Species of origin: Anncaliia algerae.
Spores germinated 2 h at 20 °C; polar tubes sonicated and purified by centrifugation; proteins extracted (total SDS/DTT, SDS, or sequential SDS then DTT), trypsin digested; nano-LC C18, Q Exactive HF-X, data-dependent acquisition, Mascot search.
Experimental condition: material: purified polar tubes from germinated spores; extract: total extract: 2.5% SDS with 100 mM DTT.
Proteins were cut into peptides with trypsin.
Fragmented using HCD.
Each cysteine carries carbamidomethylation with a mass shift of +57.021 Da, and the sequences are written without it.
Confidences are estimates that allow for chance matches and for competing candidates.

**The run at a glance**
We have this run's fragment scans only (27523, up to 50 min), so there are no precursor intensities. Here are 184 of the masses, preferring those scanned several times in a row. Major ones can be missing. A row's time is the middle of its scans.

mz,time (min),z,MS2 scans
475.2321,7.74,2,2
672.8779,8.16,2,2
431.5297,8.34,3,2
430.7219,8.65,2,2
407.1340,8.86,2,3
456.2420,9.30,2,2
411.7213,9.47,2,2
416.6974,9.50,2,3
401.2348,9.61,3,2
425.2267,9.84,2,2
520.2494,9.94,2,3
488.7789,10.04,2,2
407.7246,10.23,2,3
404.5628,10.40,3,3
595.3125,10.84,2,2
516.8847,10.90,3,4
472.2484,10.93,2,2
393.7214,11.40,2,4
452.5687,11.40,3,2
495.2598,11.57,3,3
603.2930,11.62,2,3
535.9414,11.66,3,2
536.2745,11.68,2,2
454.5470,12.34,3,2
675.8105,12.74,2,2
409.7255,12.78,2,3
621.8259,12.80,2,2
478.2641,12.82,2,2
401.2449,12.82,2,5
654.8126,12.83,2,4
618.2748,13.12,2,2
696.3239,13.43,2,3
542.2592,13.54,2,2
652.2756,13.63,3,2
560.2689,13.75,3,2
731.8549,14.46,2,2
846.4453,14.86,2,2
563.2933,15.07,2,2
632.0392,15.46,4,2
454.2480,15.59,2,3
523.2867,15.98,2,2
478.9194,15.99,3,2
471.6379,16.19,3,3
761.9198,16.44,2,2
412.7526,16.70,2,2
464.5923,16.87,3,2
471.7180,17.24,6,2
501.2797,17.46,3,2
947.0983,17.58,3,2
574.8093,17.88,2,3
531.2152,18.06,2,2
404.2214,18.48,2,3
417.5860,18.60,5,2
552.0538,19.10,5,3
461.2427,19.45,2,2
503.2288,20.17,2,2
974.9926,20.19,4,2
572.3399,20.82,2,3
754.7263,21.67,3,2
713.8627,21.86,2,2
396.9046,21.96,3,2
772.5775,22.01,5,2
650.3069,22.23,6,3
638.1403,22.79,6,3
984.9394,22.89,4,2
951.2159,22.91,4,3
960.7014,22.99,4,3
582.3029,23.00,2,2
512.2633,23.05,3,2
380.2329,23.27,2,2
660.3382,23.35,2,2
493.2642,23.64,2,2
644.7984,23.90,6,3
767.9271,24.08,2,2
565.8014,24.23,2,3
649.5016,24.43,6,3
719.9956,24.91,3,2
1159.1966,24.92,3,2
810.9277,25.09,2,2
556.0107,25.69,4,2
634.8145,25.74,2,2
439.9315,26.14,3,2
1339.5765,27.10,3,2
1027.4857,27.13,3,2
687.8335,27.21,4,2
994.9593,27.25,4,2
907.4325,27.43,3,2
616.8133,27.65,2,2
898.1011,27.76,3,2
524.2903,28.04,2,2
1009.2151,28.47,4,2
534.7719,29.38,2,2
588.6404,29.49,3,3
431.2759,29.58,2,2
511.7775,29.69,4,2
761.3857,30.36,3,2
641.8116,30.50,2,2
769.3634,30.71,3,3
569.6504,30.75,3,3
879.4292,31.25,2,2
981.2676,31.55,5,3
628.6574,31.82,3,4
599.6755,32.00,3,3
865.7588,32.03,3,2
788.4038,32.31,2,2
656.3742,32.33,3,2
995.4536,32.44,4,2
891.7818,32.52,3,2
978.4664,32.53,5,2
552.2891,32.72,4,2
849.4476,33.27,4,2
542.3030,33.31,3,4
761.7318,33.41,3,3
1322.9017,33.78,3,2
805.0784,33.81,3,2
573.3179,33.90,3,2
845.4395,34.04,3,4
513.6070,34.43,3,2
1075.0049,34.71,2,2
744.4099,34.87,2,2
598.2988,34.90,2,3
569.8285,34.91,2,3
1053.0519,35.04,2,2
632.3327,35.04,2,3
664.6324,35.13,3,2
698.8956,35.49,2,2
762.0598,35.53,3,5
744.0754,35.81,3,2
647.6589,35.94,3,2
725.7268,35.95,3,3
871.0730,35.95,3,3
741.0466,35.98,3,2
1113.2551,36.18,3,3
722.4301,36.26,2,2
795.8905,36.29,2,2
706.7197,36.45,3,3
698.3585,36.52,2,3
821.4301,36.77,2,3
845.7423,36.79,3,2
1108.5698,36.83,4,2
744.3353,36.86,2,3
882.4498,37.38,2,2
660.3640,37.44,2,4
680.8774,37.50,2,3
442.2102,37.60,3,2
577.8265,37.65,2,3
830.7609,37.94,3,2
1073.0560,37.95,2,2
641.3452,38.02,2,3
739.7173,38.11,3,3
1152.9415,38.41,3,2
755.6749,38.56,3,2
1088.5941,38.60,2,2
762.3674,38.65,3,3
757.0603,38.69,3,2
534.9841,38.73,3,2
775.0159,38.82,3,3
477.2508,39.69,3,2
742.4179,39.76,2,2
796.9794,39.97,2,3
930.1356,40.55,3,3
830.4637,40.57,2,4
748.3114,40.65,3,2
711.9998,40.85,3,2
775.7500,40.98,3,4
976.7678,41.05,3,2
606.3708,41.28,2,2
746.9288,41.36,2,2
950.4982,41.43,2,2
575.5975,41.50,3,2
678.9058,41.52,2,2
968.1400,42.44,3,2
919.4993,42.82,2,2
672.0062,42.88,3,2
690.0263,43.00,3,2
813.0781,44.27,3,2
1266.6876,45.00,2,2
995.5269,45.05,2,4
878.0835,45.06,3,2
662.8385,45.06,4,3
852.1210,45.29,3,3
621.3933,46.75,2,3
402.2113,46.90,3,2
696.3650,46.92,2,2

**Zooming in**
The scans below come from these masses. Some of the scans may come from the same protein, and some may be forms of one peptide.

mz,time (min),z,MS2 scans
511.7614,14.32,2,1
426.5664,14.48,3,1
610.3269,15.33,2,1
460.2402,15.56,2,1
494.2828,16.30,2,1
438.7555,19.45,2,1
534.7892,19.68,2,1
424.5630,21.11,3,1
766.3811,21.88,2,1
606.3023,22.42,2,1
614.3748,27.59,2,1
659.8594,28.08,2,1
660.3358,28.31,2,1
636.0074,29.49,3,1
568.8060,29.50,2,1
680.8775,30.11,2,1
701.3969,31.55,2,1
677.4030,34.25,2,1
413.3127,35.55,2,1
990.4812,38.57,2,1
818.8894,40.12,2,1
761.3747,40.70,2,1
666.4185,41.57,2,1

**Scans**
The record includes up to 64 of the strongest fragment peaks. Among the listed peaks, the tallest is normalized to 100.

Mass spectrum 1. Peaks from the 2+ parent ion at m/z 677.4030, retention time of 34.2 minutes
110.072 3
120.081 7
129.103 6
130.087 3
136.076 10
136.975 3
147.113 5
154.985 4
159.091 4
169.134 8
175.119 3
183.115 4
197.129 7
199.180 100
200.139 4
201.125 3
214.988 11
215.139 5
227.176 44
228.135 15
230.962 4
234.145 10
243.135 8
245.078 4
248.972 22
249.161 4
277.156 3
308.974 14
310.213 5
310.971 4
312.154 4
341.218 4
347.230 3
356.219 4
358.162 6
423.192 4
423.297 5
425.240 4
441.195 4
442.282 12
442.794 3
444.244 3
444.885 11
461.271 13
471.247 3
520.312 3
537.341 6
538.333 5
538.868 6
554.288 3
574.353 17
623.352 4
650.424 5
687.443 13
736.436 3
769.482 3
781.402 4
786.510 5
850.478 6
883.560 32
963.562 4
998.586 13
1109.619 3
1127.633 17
Potential peptides:
* LLEDPVILNISK | 0.99
Ion assignments:
m/z 129.10: y1-H2O
m/z 130.09: y1-NH3
m/z 147.11: y1
m/z 169.13: internal PV-CO
m/z 183.12: internal IS-H2O
m/z 197.13: internal PV
m/z 199.18: a2
m/z 200.14: internal LN-CO
m/z 201.13: internal IS
m/z 215.14: internal LE-CO
m/z 227.18: b2
m/z 228.14: internal LN
m/z 234.15: y2
m/z 243.14: internal LE
m/z 245.08: internal ED
m/z 310.21: internal PVI
m/z 312.15: internal DPV
m/z 341.22: internal ILN
m/z 347.23: y3
m/z 356.22: b3
m/z 358.16: internal LED
m/z 423.30: internal PVIL
m/z 425.24: internal DPVI
m/z 441.20: internal EDPV
m/z 442.28: y8++
m/z 444.24: y4-NH3
m/z 461.27: y4
m/z 471.25: b4
m/z 537.34: internal PVILN
m/z 574.35: y5
m/z 650.42: internal PVILNI
m/z 687.44: y6
m/z 769.48: y7-NH3
m/z 786.51: y7
m/z 883.56: y8
m/z 998.59: y9
m/z 1109.62: y10-H2O
m/z 1127.63: y10

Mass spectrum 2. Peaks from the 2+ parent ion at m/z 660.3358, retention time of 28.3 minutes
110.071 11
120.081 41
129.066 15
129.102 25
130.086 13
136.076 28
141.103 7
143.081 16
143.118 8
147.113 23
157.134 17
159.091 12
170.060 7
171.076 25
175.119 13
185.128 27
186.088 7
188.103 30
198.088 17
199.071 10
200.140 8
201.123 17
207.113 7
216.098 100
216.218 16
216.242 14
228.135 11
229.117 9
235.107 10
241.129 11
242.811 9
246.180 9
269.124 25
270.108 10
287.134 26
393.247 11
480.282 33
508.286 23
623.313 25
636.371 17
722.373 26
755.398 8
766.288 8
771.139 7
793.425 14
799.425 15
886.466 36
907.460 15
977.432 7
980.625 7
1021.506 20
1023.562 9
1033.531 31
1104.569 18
Potential peptides:
* NTAFSYGVSFVK | 0.99
Ion assignments:
m/z 120.08: imm. F
m/z 129.10: y1-H2O
m/z 130.09: y1-NH3
m/z 136.08: imm. Y
m/z 147.11: y1
m/z 188.10: a2
m/z 198.09: b2-H2O
m/z 199.07: b2-NH3
m/z 207.11: internal FS-CO
m/z 216.10: b2
m/z 235.11: internal FS
m/z 246.18: y2
m/z 269.12: b3-H2O
m/z 270.11: b3-NH3
m/z 287.13: b3
m/z 393.25: y3
m/z 480.28: y4
m/z 636.37: y6
m/z 799.43: y7
m/z 886.47: y8
m/z 1033.53: y9
m/z 1104.57: y10
Probably co-isolated: LALNNAVDLGYR, charge 2, m/z 659.86; its peaks: y1 175.12, b2 185.13, y4 508.29, y5 623.31, y8 907.46, y9 1021.51

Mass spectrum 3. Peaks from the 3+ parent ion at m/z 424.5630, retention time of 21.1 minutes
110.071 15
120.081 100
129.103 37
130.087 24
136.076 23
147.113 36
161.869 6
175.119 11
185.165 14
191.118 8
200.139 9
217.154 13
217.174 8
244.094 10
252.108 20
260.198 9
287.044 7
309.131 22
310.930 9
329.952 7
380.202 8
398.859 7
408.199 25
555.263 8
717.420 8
Potential peptides:
* NHGVFTDQIIK | 0.95
Ion assignments:
m/z 110.07: imm. H
m/z 120.08: imm. F
m/z 129.10: y1-H2O
m/z 130.09: y1-NH3
m/z 147.11: y1
m/z 244.09: internal DQ
m/z 252.11: b2
m/z 260.20: y2
m/z 309.13: b3
m/z 380.20: a4
m/z 408.20: b4
m/z 555.26: b5
m/z 717.42: y6

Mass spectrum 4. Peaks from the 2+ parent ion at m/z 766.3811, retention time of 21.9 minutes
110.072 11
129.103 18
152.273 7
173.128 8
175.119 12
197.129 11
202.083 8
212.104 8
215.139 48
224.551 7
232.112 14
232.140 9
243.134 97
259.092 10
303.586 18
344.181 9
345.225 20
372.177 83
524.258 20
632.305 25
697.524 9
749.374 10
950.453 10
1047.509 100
Potential peptides:
* LEELPNSSTTDLGR | 0.99
Ion assignments:
m/z 175.12: y1
m/z 202.08: internal NS
m/z 212.10: internal PN
m/z 215.14: a2
m/z 232.14: y2
m/z 243.13: b2
m/z 259.09: internal EE
m/z 344.18: a3
m/z 345.23: y3
m/z 372.18: b3
m/z 524.26: y10++
m/z 749.37: y7
m/z 950.45: y9
m/z 1047.51: y10

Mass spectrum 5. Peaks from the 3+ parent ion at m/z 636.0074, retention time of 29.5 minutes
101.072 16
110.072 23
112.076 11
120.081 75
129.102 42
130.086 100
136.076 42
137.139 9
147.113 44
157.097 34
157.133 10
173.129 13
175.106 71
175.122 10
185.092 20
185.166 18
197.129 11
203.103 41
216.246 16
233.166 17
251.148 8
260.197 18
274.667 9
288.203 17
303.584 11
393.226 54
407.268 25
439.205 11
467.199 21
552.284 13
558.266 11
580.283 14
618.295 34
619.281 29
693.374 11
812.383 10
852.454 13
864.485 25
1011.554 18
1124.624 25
Potential peptides:
* TTSQNHILFTQEVFLK | 0.90
Ion assignments:
m/z 101.07: imm. Q
m/z 110.07: imm. H
m/z 120.08: imm. F
m/z 129.10: y1-H2O
m/z 130.09: y1-NH3
m/z 147.11: y1
m/z 175.11: a2
m/z 185.09: b2-H2O
m/z 203.10: b2
m/z 260.20: y2
m/z 407.27: y3
m/z 467.20: internal SQNH
m/z 852.45: y14++
m/z 864.49: y7
m/z 1011.55: y8
m/z 1124.62: y9

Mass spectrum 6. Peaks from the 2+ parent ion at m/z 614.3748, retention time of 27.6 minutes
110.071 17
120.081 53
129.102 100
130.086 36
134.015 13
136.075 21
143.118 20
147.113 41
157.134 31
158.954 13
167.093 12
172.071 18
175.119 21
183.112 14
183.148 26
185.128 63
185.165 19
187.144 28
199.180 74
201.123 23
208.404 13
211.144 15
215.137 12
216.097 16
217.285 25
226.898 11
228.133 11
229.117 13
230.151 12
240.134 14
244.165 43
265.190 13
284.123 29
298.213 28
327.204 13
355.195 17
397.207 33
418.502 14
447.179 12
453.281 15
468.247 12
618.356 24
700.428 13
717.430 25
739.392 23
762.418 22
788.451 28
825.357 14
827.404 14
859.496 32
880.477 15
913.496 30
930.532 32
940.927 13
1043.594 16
Potential peptides:
* ALLAAAVTTIQR | 0.99
Ion assignments:
m/z 157.13: a2
m/z 175.12: y1
m/z 185.13: b2
m/z 298.21: b3
m/z 327.20: internal LAAA
m/z 618.36: y5
m/z 717.43: y6
m/z 788.45: y7
m/z 859.50: y8
m/z 913.50: y9-NH3
m/z 930.53: y9

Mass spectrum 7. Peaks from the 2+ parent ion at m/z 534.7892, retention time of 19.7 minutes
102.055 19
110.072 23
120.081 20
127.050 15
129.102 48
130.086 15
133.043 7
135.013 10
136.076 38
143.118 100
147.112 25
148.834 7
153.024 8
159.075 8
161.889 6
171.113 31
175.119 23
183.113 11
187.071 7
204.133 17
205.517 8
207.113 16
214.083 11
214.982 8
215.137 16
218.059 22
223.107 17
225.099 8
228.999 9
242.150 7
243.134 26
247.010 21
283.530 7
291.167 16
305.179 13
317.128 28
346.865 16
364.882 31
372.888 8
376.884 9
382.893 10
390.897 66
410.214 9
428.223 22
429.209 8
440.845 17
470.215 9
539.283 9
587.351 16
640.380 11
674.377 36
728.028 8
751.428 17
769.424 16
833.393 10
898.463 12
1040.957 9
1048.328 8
Potential peptides:
* GLEELVHSGK | 0.99
Ion assignments:
m/z 102.06: imm. E
m/z 110.07: imm. H
m/z 129.10: y1-H2O
m/z 130.09: y1-NH3
m/z 143.12: a2
m/z 147.11: y1
m/z 171.11: b2
m/z 204.13: y2
m/z 291.17: y3
m/z 410.21: y4-H2O
m/z 428.22: y4
m/z 640.38: y6
m/z 769.42: y7
m/z 898.46: y8

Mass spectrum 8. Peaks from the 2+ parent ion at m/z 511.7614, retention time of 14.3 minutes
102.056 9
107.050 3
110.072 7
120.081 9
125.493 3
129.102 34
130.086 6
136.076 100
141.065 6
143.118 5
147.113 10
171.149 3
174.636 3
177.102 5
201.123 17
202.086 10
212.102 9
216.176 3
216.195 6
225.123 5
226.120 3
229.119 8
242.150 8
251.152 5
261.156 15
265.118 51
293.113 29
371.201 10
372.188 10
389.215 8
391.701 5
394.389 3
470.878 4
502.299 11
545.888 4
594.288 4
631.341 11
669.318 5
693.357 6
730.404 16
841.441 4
Potential peptides:
* YEVEIQNK | 0.99
Ion assignments:
m/z 102.06: imm. E
m/z 129.10: y1-H2O
m/z 130.09: y1-NH3
m/z 136.08: imm. Y
m/z 147.11: y1
m/z 201.12: internal EV-CO
m/z 229.12: internal EV
m/z 242.15: internal IQ
m/z 261.16: y2
m/z 265.12: a2
m/z 293.11: b2
m/z 371.20: y3-H2O
m/z 372.19: y3-NH3
m/z 389.22: y3
m/z 502.30: y4
m/z 631.34: y5
m/z 730.40: y6
m/z 841.44: y7-H2O

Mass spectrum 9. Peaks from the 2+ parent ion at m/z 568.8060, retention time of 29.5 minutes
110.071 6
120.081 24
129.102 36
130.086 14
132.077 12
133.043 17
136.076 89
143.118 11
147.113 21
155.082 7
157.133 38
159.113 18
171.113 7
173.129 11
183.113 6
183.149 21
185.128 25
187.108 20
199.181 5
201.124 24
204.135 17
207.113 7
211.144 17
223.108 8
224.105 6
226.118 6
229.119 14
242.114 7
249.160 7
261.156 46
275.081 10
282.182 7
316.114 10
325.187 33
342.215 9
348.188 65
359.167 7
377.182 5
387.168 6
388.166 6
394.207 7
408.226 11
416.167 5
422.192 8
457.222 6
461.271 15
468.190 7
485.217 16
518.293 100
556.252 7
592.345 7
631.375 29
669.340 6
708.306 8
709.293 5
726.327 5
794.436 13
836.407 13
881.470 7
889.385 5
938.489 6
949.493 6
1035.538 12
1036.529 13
Potential peptides:
* VSIDEALFNK via the M+1 peak | 0.99
Ion assignments:
m/z 120.08: imm. F
m/z 129.10: y1-H2O
m/z 130.09: y1-NH3
m/z 147.11: y1
m/z 159.11: a2
m/z 187.11: b2
m/z 261.16: y2
m/z 282.18: b3-H2O
m/z 408.23: y3
m/z 592.35: y5
m/z 836.41: y7
m/z 949.49: y8
m/z 1036.53: y9

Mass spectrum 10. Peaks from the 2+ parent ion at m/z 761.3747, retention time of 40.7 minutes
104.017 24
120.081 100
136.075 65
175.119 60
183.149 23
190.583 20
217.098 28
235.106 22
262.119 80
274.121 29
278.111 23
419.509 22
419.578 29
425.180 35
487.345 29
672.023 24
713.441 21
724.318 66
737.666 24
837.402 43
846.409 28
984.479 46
Potential peptides:
* FNYLFLGDYVDR | 0.99
Ion assignments:
m/z 120.08: imm. F
m/z 136.08: imm. Y
m/z 175.12: y1
m/z 262.12: b2
m/z 278.11: internal NY
m/z 425.18: b3
m/z 724.32: y6
m/z 837.40: y7
m/z 984.48: y8

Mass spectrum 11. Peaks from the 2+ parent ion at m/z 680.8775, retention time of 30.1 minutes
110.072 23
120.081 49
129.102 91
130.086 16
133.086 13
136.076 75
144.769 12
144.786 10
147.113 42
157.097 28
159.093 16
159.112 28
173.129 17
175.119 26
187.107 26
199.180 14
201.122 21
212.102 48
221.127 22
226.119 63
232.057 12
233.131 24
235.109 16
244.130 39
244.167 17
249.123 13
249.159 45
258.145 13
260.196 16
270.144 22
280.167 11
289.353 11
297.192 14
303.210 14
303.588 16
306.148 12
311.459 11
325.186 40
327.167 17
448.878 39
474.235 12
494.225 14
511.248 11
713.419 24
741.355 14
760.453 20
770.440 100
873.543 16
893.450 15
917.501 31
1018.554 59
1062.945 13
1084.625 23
Potential peptides:
* GVSVTFGPNELIK | 0.99
Ion assignments:
m/z 120.08: imm. F
m/z 129.10: a2
m/z 130.09: y1-NH3
m/z 147.11: y1
m/z 157.10: b2
m/z 159.11: internal VS-CO
m/z 173.13: internal VT-CO
m/z 187.11: internal VS
m/z 201.12: internal VT
m/z 212.10: internal PN
m/z 221.13: internal TF-CO
m/z 226.12: b3-H2O
m/z 244.13: b3
m/z 249.12: internal TF
m/z 260.20: y2
m/z 325.19: b4-H2O
m/z 713.42: y6
m/z 770.44: y7
m/z 917.50: y8
m/z 1018.55: y9

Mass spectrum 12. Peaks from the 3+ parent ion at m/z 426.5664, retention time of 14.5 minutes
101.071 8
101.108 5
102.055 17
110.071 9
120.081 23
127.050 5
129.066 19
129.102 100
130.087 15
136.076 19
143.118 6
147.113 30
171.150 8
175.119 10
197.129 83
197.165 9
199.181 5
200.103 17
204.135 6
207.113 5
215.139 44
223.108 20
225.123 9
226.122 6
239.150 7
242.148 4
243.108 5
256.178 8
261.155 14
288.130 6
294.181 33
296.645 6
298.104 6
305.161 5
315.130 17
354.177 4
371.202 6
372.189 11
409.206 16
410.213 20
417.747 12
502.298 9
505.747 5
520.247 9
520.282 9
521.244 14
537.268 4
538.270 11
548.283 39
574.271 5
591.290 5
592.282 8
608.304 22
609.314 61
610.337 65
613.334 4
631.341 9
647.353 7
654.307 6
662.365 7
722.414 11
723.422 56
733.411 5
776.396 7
Relative to scan 8, the neutral mass is about 255.17 Da heavier. The peaks in common include that scan's y1, y2, y4 and y5. Moved by the same mass: scan 8's b2 to 548.28 (b4 here).
Potential peptides:
* VRYEVEIQNK | 0.99
Ion assignments:
m/z 101.07: imm. Q
m/z 101.11: imm. K
m/z 102.06: imm. E
m/z 120.08: b2-NH3++
m/z 129.10: y1-H2O
m/z 130.09: y1-NH3
m/z 136.08: imm. Y
m/z 147.11: y1
m/z 239.15: b2-NH3
m/z 256.18: b2
m/z 261.16: y2
m/z 371.20: y3-H2O
m/z 372.19: y3-NH3
m/z 502.30: y4
m/z 548.28: b4
m/z 613.33: y5-H2O
m/z 631.34: y5
m/z 647.35: b5
m/z 776.40: b6

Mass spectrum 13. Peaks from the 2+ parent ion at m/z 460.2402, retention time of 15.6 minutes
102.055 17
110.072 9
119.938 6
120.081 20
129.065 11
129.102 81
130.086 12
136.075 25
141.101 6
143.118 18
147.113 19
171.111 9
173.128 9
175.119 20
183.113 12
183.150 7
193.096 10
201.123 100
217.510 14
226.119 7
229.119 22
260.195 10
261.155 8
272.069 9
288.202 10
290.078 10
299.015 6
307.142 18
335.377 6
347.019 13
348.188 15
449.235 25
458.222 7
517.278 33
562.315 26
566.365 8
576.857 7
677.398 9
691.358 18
Potential peptides:
* DLEITSNK | 0.98
Ion assignments:
m/z 102.06: imm. E
m/z 129.10: y1-H2O
m/z 130.09: y1-NH3
m/z 147.11: y1
m/z 201.12: a2
m/z 229.12: b2
m/z 261.16: y2
m/z 348.19: y3
m/z 449.24: y4
m/z 562.32: y5
m/z 691.36: y6

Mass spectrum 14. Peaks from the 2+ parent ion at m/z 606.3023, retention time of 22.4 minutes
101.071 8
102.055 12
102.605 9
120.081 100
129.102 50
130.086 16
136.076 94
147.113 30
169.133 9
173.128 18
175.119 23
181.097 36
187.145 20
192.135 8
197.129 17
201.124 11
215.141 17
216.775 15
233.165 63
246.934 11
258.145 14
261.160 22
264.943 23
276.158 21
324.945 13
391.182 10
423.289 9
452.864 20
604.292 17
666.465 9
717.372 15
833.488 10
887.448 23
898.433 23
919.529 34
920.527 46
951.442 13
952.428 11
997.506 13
Potential peptides:
* IFSM[+15.9949]LNVDEK | 0.99
Ion assignments:
m/z 102.06: imm. E
m/z 120.08: imm. F
m/z 129.10: y1-H2O
m/z 130.09: y1-NH3
m/z 147.11: y1
m/z 233.17: a2
m/z 258.15: y2-H2O
m/z 261.16: b2
m/z 276.16: y2
m/z 391.18: y3
m/z 604.29: y5
m/z 717.37: y6
m/z 887.45: y8-CH4SO
m/z 951.44: y8

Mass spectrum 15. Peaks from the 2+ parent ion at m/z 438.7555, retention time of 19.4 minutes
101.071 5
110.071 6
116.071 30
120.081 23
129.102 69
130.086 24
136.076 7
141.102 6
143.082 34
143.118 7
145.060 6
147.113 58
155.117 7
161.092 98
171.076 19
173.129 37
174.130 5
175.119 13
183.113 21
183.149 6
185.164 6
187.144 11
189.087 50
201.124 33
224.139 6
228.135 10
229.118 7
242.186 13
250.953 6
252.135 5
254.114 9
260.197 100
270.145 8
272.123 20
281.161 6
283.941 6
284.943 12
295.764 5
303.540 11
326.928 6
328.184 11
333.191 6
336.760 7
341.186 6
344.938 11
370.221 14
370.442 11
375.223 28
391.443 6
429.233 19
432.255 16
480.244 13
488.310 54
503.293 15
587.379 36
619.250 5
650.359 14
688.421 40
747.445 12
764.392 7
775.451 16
Potential peptides:
* TSTVLDLK | 0.99
Ion assignments:
m/z 129.10: y1-H2O
m/z 130.09: y1-NH3
m/z 147.11: y1
m/z 161.09: a2
m/z 171.08: b2-H2O
m/z 173.13: internal TV-CO
m/z 183.11: internal TV-H2O
m/z 189.09: b2
m/z 201.12: internal TV
m/z 229.12: internal LD
m/z 242.19: y2-H2O
m/z 260.20: y2
m/z 272.12: b3-H2O
m/z 328.18: internal VLD
m/z 375.22: y3
m/z 429.23: internal TVLD
m/z 488.31: y4
m/z 587.38: y5
m/z 688.42: y6
m/z 775.45: y7

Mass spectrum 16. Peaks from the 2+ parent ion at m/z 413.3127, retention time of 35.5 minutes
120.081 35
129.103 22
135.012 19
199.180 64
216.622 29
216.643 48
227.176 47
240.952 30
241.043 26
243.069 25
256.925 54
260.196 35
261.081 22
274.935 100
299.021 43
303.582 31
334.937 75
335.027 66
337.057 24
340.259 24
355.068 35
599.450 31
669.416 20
Potential peptides:
* LILLILK | 0.35
* IILLLLK | 0.35
* LLILIIK | 0.10
Mass alone cannot separate the I and L versions.
Ion assignments, taking the likeliest candidate:
m/z 129.10: y1-H2O
m/z 199.18: a2
m/z 227.18: b2
m/z 260.20: y2
m/z 340.26: b3
m/z 599.45: y5

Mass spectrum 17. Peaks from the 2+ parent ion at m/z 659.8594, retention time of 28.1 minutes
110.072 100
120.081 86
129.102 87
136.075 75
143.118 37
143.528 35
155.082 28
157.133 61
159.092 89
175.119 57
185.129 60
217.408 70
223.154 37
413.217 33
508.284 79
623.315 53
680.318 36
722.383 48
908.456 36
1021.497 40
Potential peptides:
* LALNNAVDLGYR | 0.99
Ion assignments:
m/z 136.08: imm. Y
m/z 157.13: a2
m/z 175.12: y1
m/z 185.13: b2
m/z 413.22: internal ALNN
m/z 508.28: y4
m/z 623.32: y5
m/z 722.38: y6
m/z 1021.50: y9

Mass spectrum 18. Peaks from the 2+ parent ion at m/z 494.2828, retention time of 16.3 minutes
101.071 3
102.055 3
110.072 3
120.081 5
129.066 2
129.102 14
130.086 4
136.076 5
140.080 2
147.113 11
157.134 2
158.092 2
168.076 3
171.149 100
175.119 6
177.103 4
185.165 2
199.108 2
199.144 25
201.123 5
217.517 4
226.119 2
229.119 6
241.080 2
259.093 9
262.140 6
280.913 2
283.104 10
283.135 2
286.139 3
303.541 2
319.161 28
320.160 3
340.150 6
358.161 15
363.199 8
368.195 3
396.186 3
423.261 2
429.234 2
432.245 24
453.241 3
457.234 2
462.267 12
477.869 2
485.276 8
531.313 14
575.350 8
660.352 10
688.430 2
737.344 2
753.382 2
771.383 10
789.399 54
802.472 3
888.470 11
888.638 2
Potential peptides:
* QGNLLVSTR | 0.90
Ion assignments:
m/z 101.07: a1
m/z 158.09: a2
m/z 168.08: b2-H2O
m/z 175.12: y1
m/z 283.10: b3-NH3
m/z 363.20: y3
m/z 396.19: b4-NH3
m/z 462.27: y4
m/z 485.28: prec-H2O++
m/z 575.35: y5
m/z 688.43: y6
m/z 802.47: y7
Probably co-isolated: VVEEVIGDK, charge 2, m/z 494.27; its peaks: y1 147.11, b2 199.14, y2 262.14, y3 319.16, y4 432.25, y5 531.31, y6 660.35, y7 789.40, y8 888.47

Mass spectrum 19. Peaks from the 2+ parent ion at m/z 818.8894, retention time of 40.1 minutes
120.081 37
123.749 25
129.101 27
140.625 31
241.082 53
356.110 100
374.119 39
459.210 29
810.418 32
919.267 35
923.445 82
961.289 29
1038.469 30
Potential peptides:
* EEDLINPVCFLCK | 0.60
Ion assignments:
m/z 120.08: imm. F
m/z 129.10: y1-H2O
m/z 241.08: b2-H2O
m/z 356.11: b3-H2O
m/z 374.12: b3
m/z 923.45: y7

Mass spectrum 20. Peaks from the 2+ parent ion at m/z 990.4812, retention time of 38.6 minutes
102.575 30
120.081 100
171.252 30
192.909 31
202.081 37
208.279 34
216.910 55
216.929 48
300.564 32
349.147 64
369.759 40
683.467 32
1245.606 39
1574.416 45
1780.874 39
Potential peptides:
* NSFSSIVNYSIEYELSK | 0.60
Ion assignments:
m/z 120.08: imm. F
m/z 202.08: b2
m/z 349.15: b3
m/z 1245.61: y10

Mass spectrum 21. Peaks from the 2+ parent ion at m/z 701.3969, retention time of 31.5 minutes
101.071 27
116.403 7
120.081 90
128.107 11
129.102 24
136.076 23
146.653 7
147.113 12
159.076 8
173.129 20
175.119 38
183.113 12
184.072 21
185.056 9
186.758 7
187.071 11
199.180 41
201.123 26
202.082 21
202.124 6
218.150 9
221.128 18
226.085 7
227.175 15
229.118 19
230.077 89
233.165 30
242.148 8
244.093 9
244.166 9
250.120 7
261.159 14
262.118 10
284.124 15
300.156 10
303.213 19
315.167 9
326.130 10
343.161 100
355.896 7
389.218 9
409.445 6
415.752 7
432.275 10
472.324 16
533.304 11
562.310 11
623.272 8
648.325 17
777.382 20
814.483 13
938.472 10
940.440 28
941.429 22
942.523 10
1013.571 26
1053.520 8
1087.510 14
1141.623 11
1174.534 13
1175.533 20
Potential peptides:
* FLQAQNLDLIAR | 0.99
Ion assignments:
m/z 101.07: imm. Q
m/z 120.08: imm. F
m/z 175.12: y1
m/z 233.17: a2
m/z 261.16: b2
m/z 343.16: internal NLD
m/z 389.22: b3
m/z 472.32: y4
m/z 562.31: y10-H2O++
m/z 814.48: y7
m/z 1013.57: y9
m/z 1141.62: y10

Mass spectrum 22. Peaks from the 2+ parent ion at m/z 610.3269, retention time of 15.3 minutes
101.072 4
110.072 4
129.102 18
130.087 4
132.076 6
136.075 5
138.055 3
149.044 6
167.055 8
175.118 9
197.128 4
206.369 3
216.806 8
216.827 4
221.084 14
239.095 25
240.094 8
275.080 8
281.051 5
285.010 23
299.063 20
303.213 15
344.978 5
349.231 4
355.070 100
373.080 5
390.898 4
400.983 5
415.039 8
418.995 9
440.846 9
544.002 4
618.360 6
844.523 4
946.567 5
Potential peptides:
* NCTLLISDKR | 0.90
Ion assignments:
m/z 175.12: y1
m/z 275.08: b2
m/z 303.21: y2
m/z 618.36: y5
m/z 844.52: y7

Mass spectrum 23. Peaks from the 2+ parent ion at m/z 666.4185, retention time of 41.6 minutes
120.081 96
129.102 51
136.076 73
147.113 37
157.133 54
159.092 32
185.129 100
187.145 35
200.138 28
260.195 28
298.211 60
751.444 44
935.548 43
Potential peptides:
* ALIVALYQSLIK | 0.99
Ion assignments:
m/z 129.10: y1-H2O
m/z 136.08: imm. Y
m/z 147.11: y1
m/z 157.13: a2
m/z 185.13: b2
m/z 260.20: y2
m/z 298.21: b3
m/z 751.44: y6
m/z 935.55: y8

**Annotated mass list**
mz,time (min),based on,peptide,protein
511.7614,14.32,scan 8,YEVEIQNK,methionine--tRNA ligase (A0A059EXZ3)
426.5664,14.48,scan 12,VRYEVEIQNK,methionine--tRNA ligase (A0A059EXZ3)
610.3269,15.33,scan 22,NCTLLISDKR,Proteasome subunit beta (A0A059F3X0)
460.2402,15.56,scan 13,DLEITSNK,60S ribosomal protein L6 (A0A059F2H5)
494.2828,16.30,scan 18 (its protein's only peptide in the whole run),QGNLLVSTR,PH domain-containing protein (A0A059EVN3) (rests on one peptide)
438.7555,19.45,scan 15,TSTVLDLK,60S ribosomal protein L6 (A0A059F2H5)
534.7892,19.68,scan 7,GLEELVHSGK,NADP-dependent oxidoreductase domain-containing protein (A0A059EY04)
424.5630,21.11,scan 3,NHGVFTDQIIK,methionine--tRNA ligase (A0A059EXZ3)
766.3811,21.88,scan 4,LEELPNSSTTDLGR,Uncharacterized protein (A0A059EWT6)
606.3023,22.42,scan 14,IFSM[+15.9949]LNVDEK,methionine--tRNA ligase (A0A059EXZ3)
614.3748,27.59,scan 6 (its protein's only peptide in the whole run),ALLAAAVTTIQR,Uncharacterized protein (A0A059EXS7) (rests on one peptide)
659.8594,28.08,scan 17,LALNNAVDLGYR,NADP-dependent oxidoreductase domain-containing protein (A0A059EY04)
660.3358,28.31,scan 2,NTAFSYGVSFVK,methionine--tRNA ligase (A0A059EXZ3)
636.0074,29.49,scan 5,TTSQNHILFTQEVFLK,methionine--tRNA ligase (A0A059EXZ3)
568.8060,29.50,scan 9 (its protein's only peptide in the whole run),VSIDEALFNK via the M+1 peak,Uncharacterized protein (A0A059EXS7) (rests on one peptide)
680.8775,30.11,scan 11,GVSVTFGPNELIK,Serine/threonine-protein phosphatase (A0A059F6B8)
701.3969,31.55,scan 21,FLQAQNLDLIAR,Serine/threonine-protein phosphatase (A0A059F6B8)
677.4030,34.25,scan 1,LLEDPVILNISK,NADP-dependent oxidoreductase domain-containing protein (A0A059EY04)
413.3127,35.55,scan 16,LILLILK (only a guess),"Uncharacterized protein (A0A059EWT6), if the peptide is right"
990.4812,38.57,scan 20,NSFSSIVNYSIEYELSK (uncertain),"DUF866 domain-containing protein (A0A059F5N4), if the peptide is right"
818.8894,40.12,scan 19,EEDLINPVCFLCK (uncertain),"methionine--tRNA ligase (A0A059EXZ3), if the peptide is right"
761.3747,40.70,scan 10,FNYLFLGDYVDR,Serine/threonine-protein phosphatase (A0A059F6B8)
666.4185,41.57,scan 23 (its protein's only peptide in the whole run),ALIVALYQSLIK,RRM domain-containing protein (A0A059EWI9) (rests on one peptide)

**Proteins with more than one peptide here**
- Scans 1, 7 and 17: 3 peptides of NADP-dependent oxidoreductase domain-containing protein (H312_02683, A0A059EY04). These scans cover residues 33-44, 149-158 and 228-239 of its 308 residues.
- Scans 2, 3, 5, 8, 12 and 14: 6 peptides of methionine--tRNA ligase (H312_02801, A0A059EXZ3). These scans cover residues 96-111, 331-341, 402-411, 462-473 and 490-499 of its 542 residues. Scan 19 may belong here too.
- Scans 6 and 9: 2 peptides of Uncharacterized protein (H312_02945, A0A059EXS7). These scans cover residues 55-66 and 142-151 of its 173 residues.
- Scans 10, 11 and 21: 3 peptides of Serine/threonine-protein phosphatase (H312_00179, A0A059F6B8). These scans cover residues 84-95 and 221-245 of its 312 residues.
- Scans 13 and 15: 2 peptides of 60S ribosomal protein L6 (H312_01443, A0A059F2H5). These scans cover residues 106-113 and 130-137 of its 179 residues.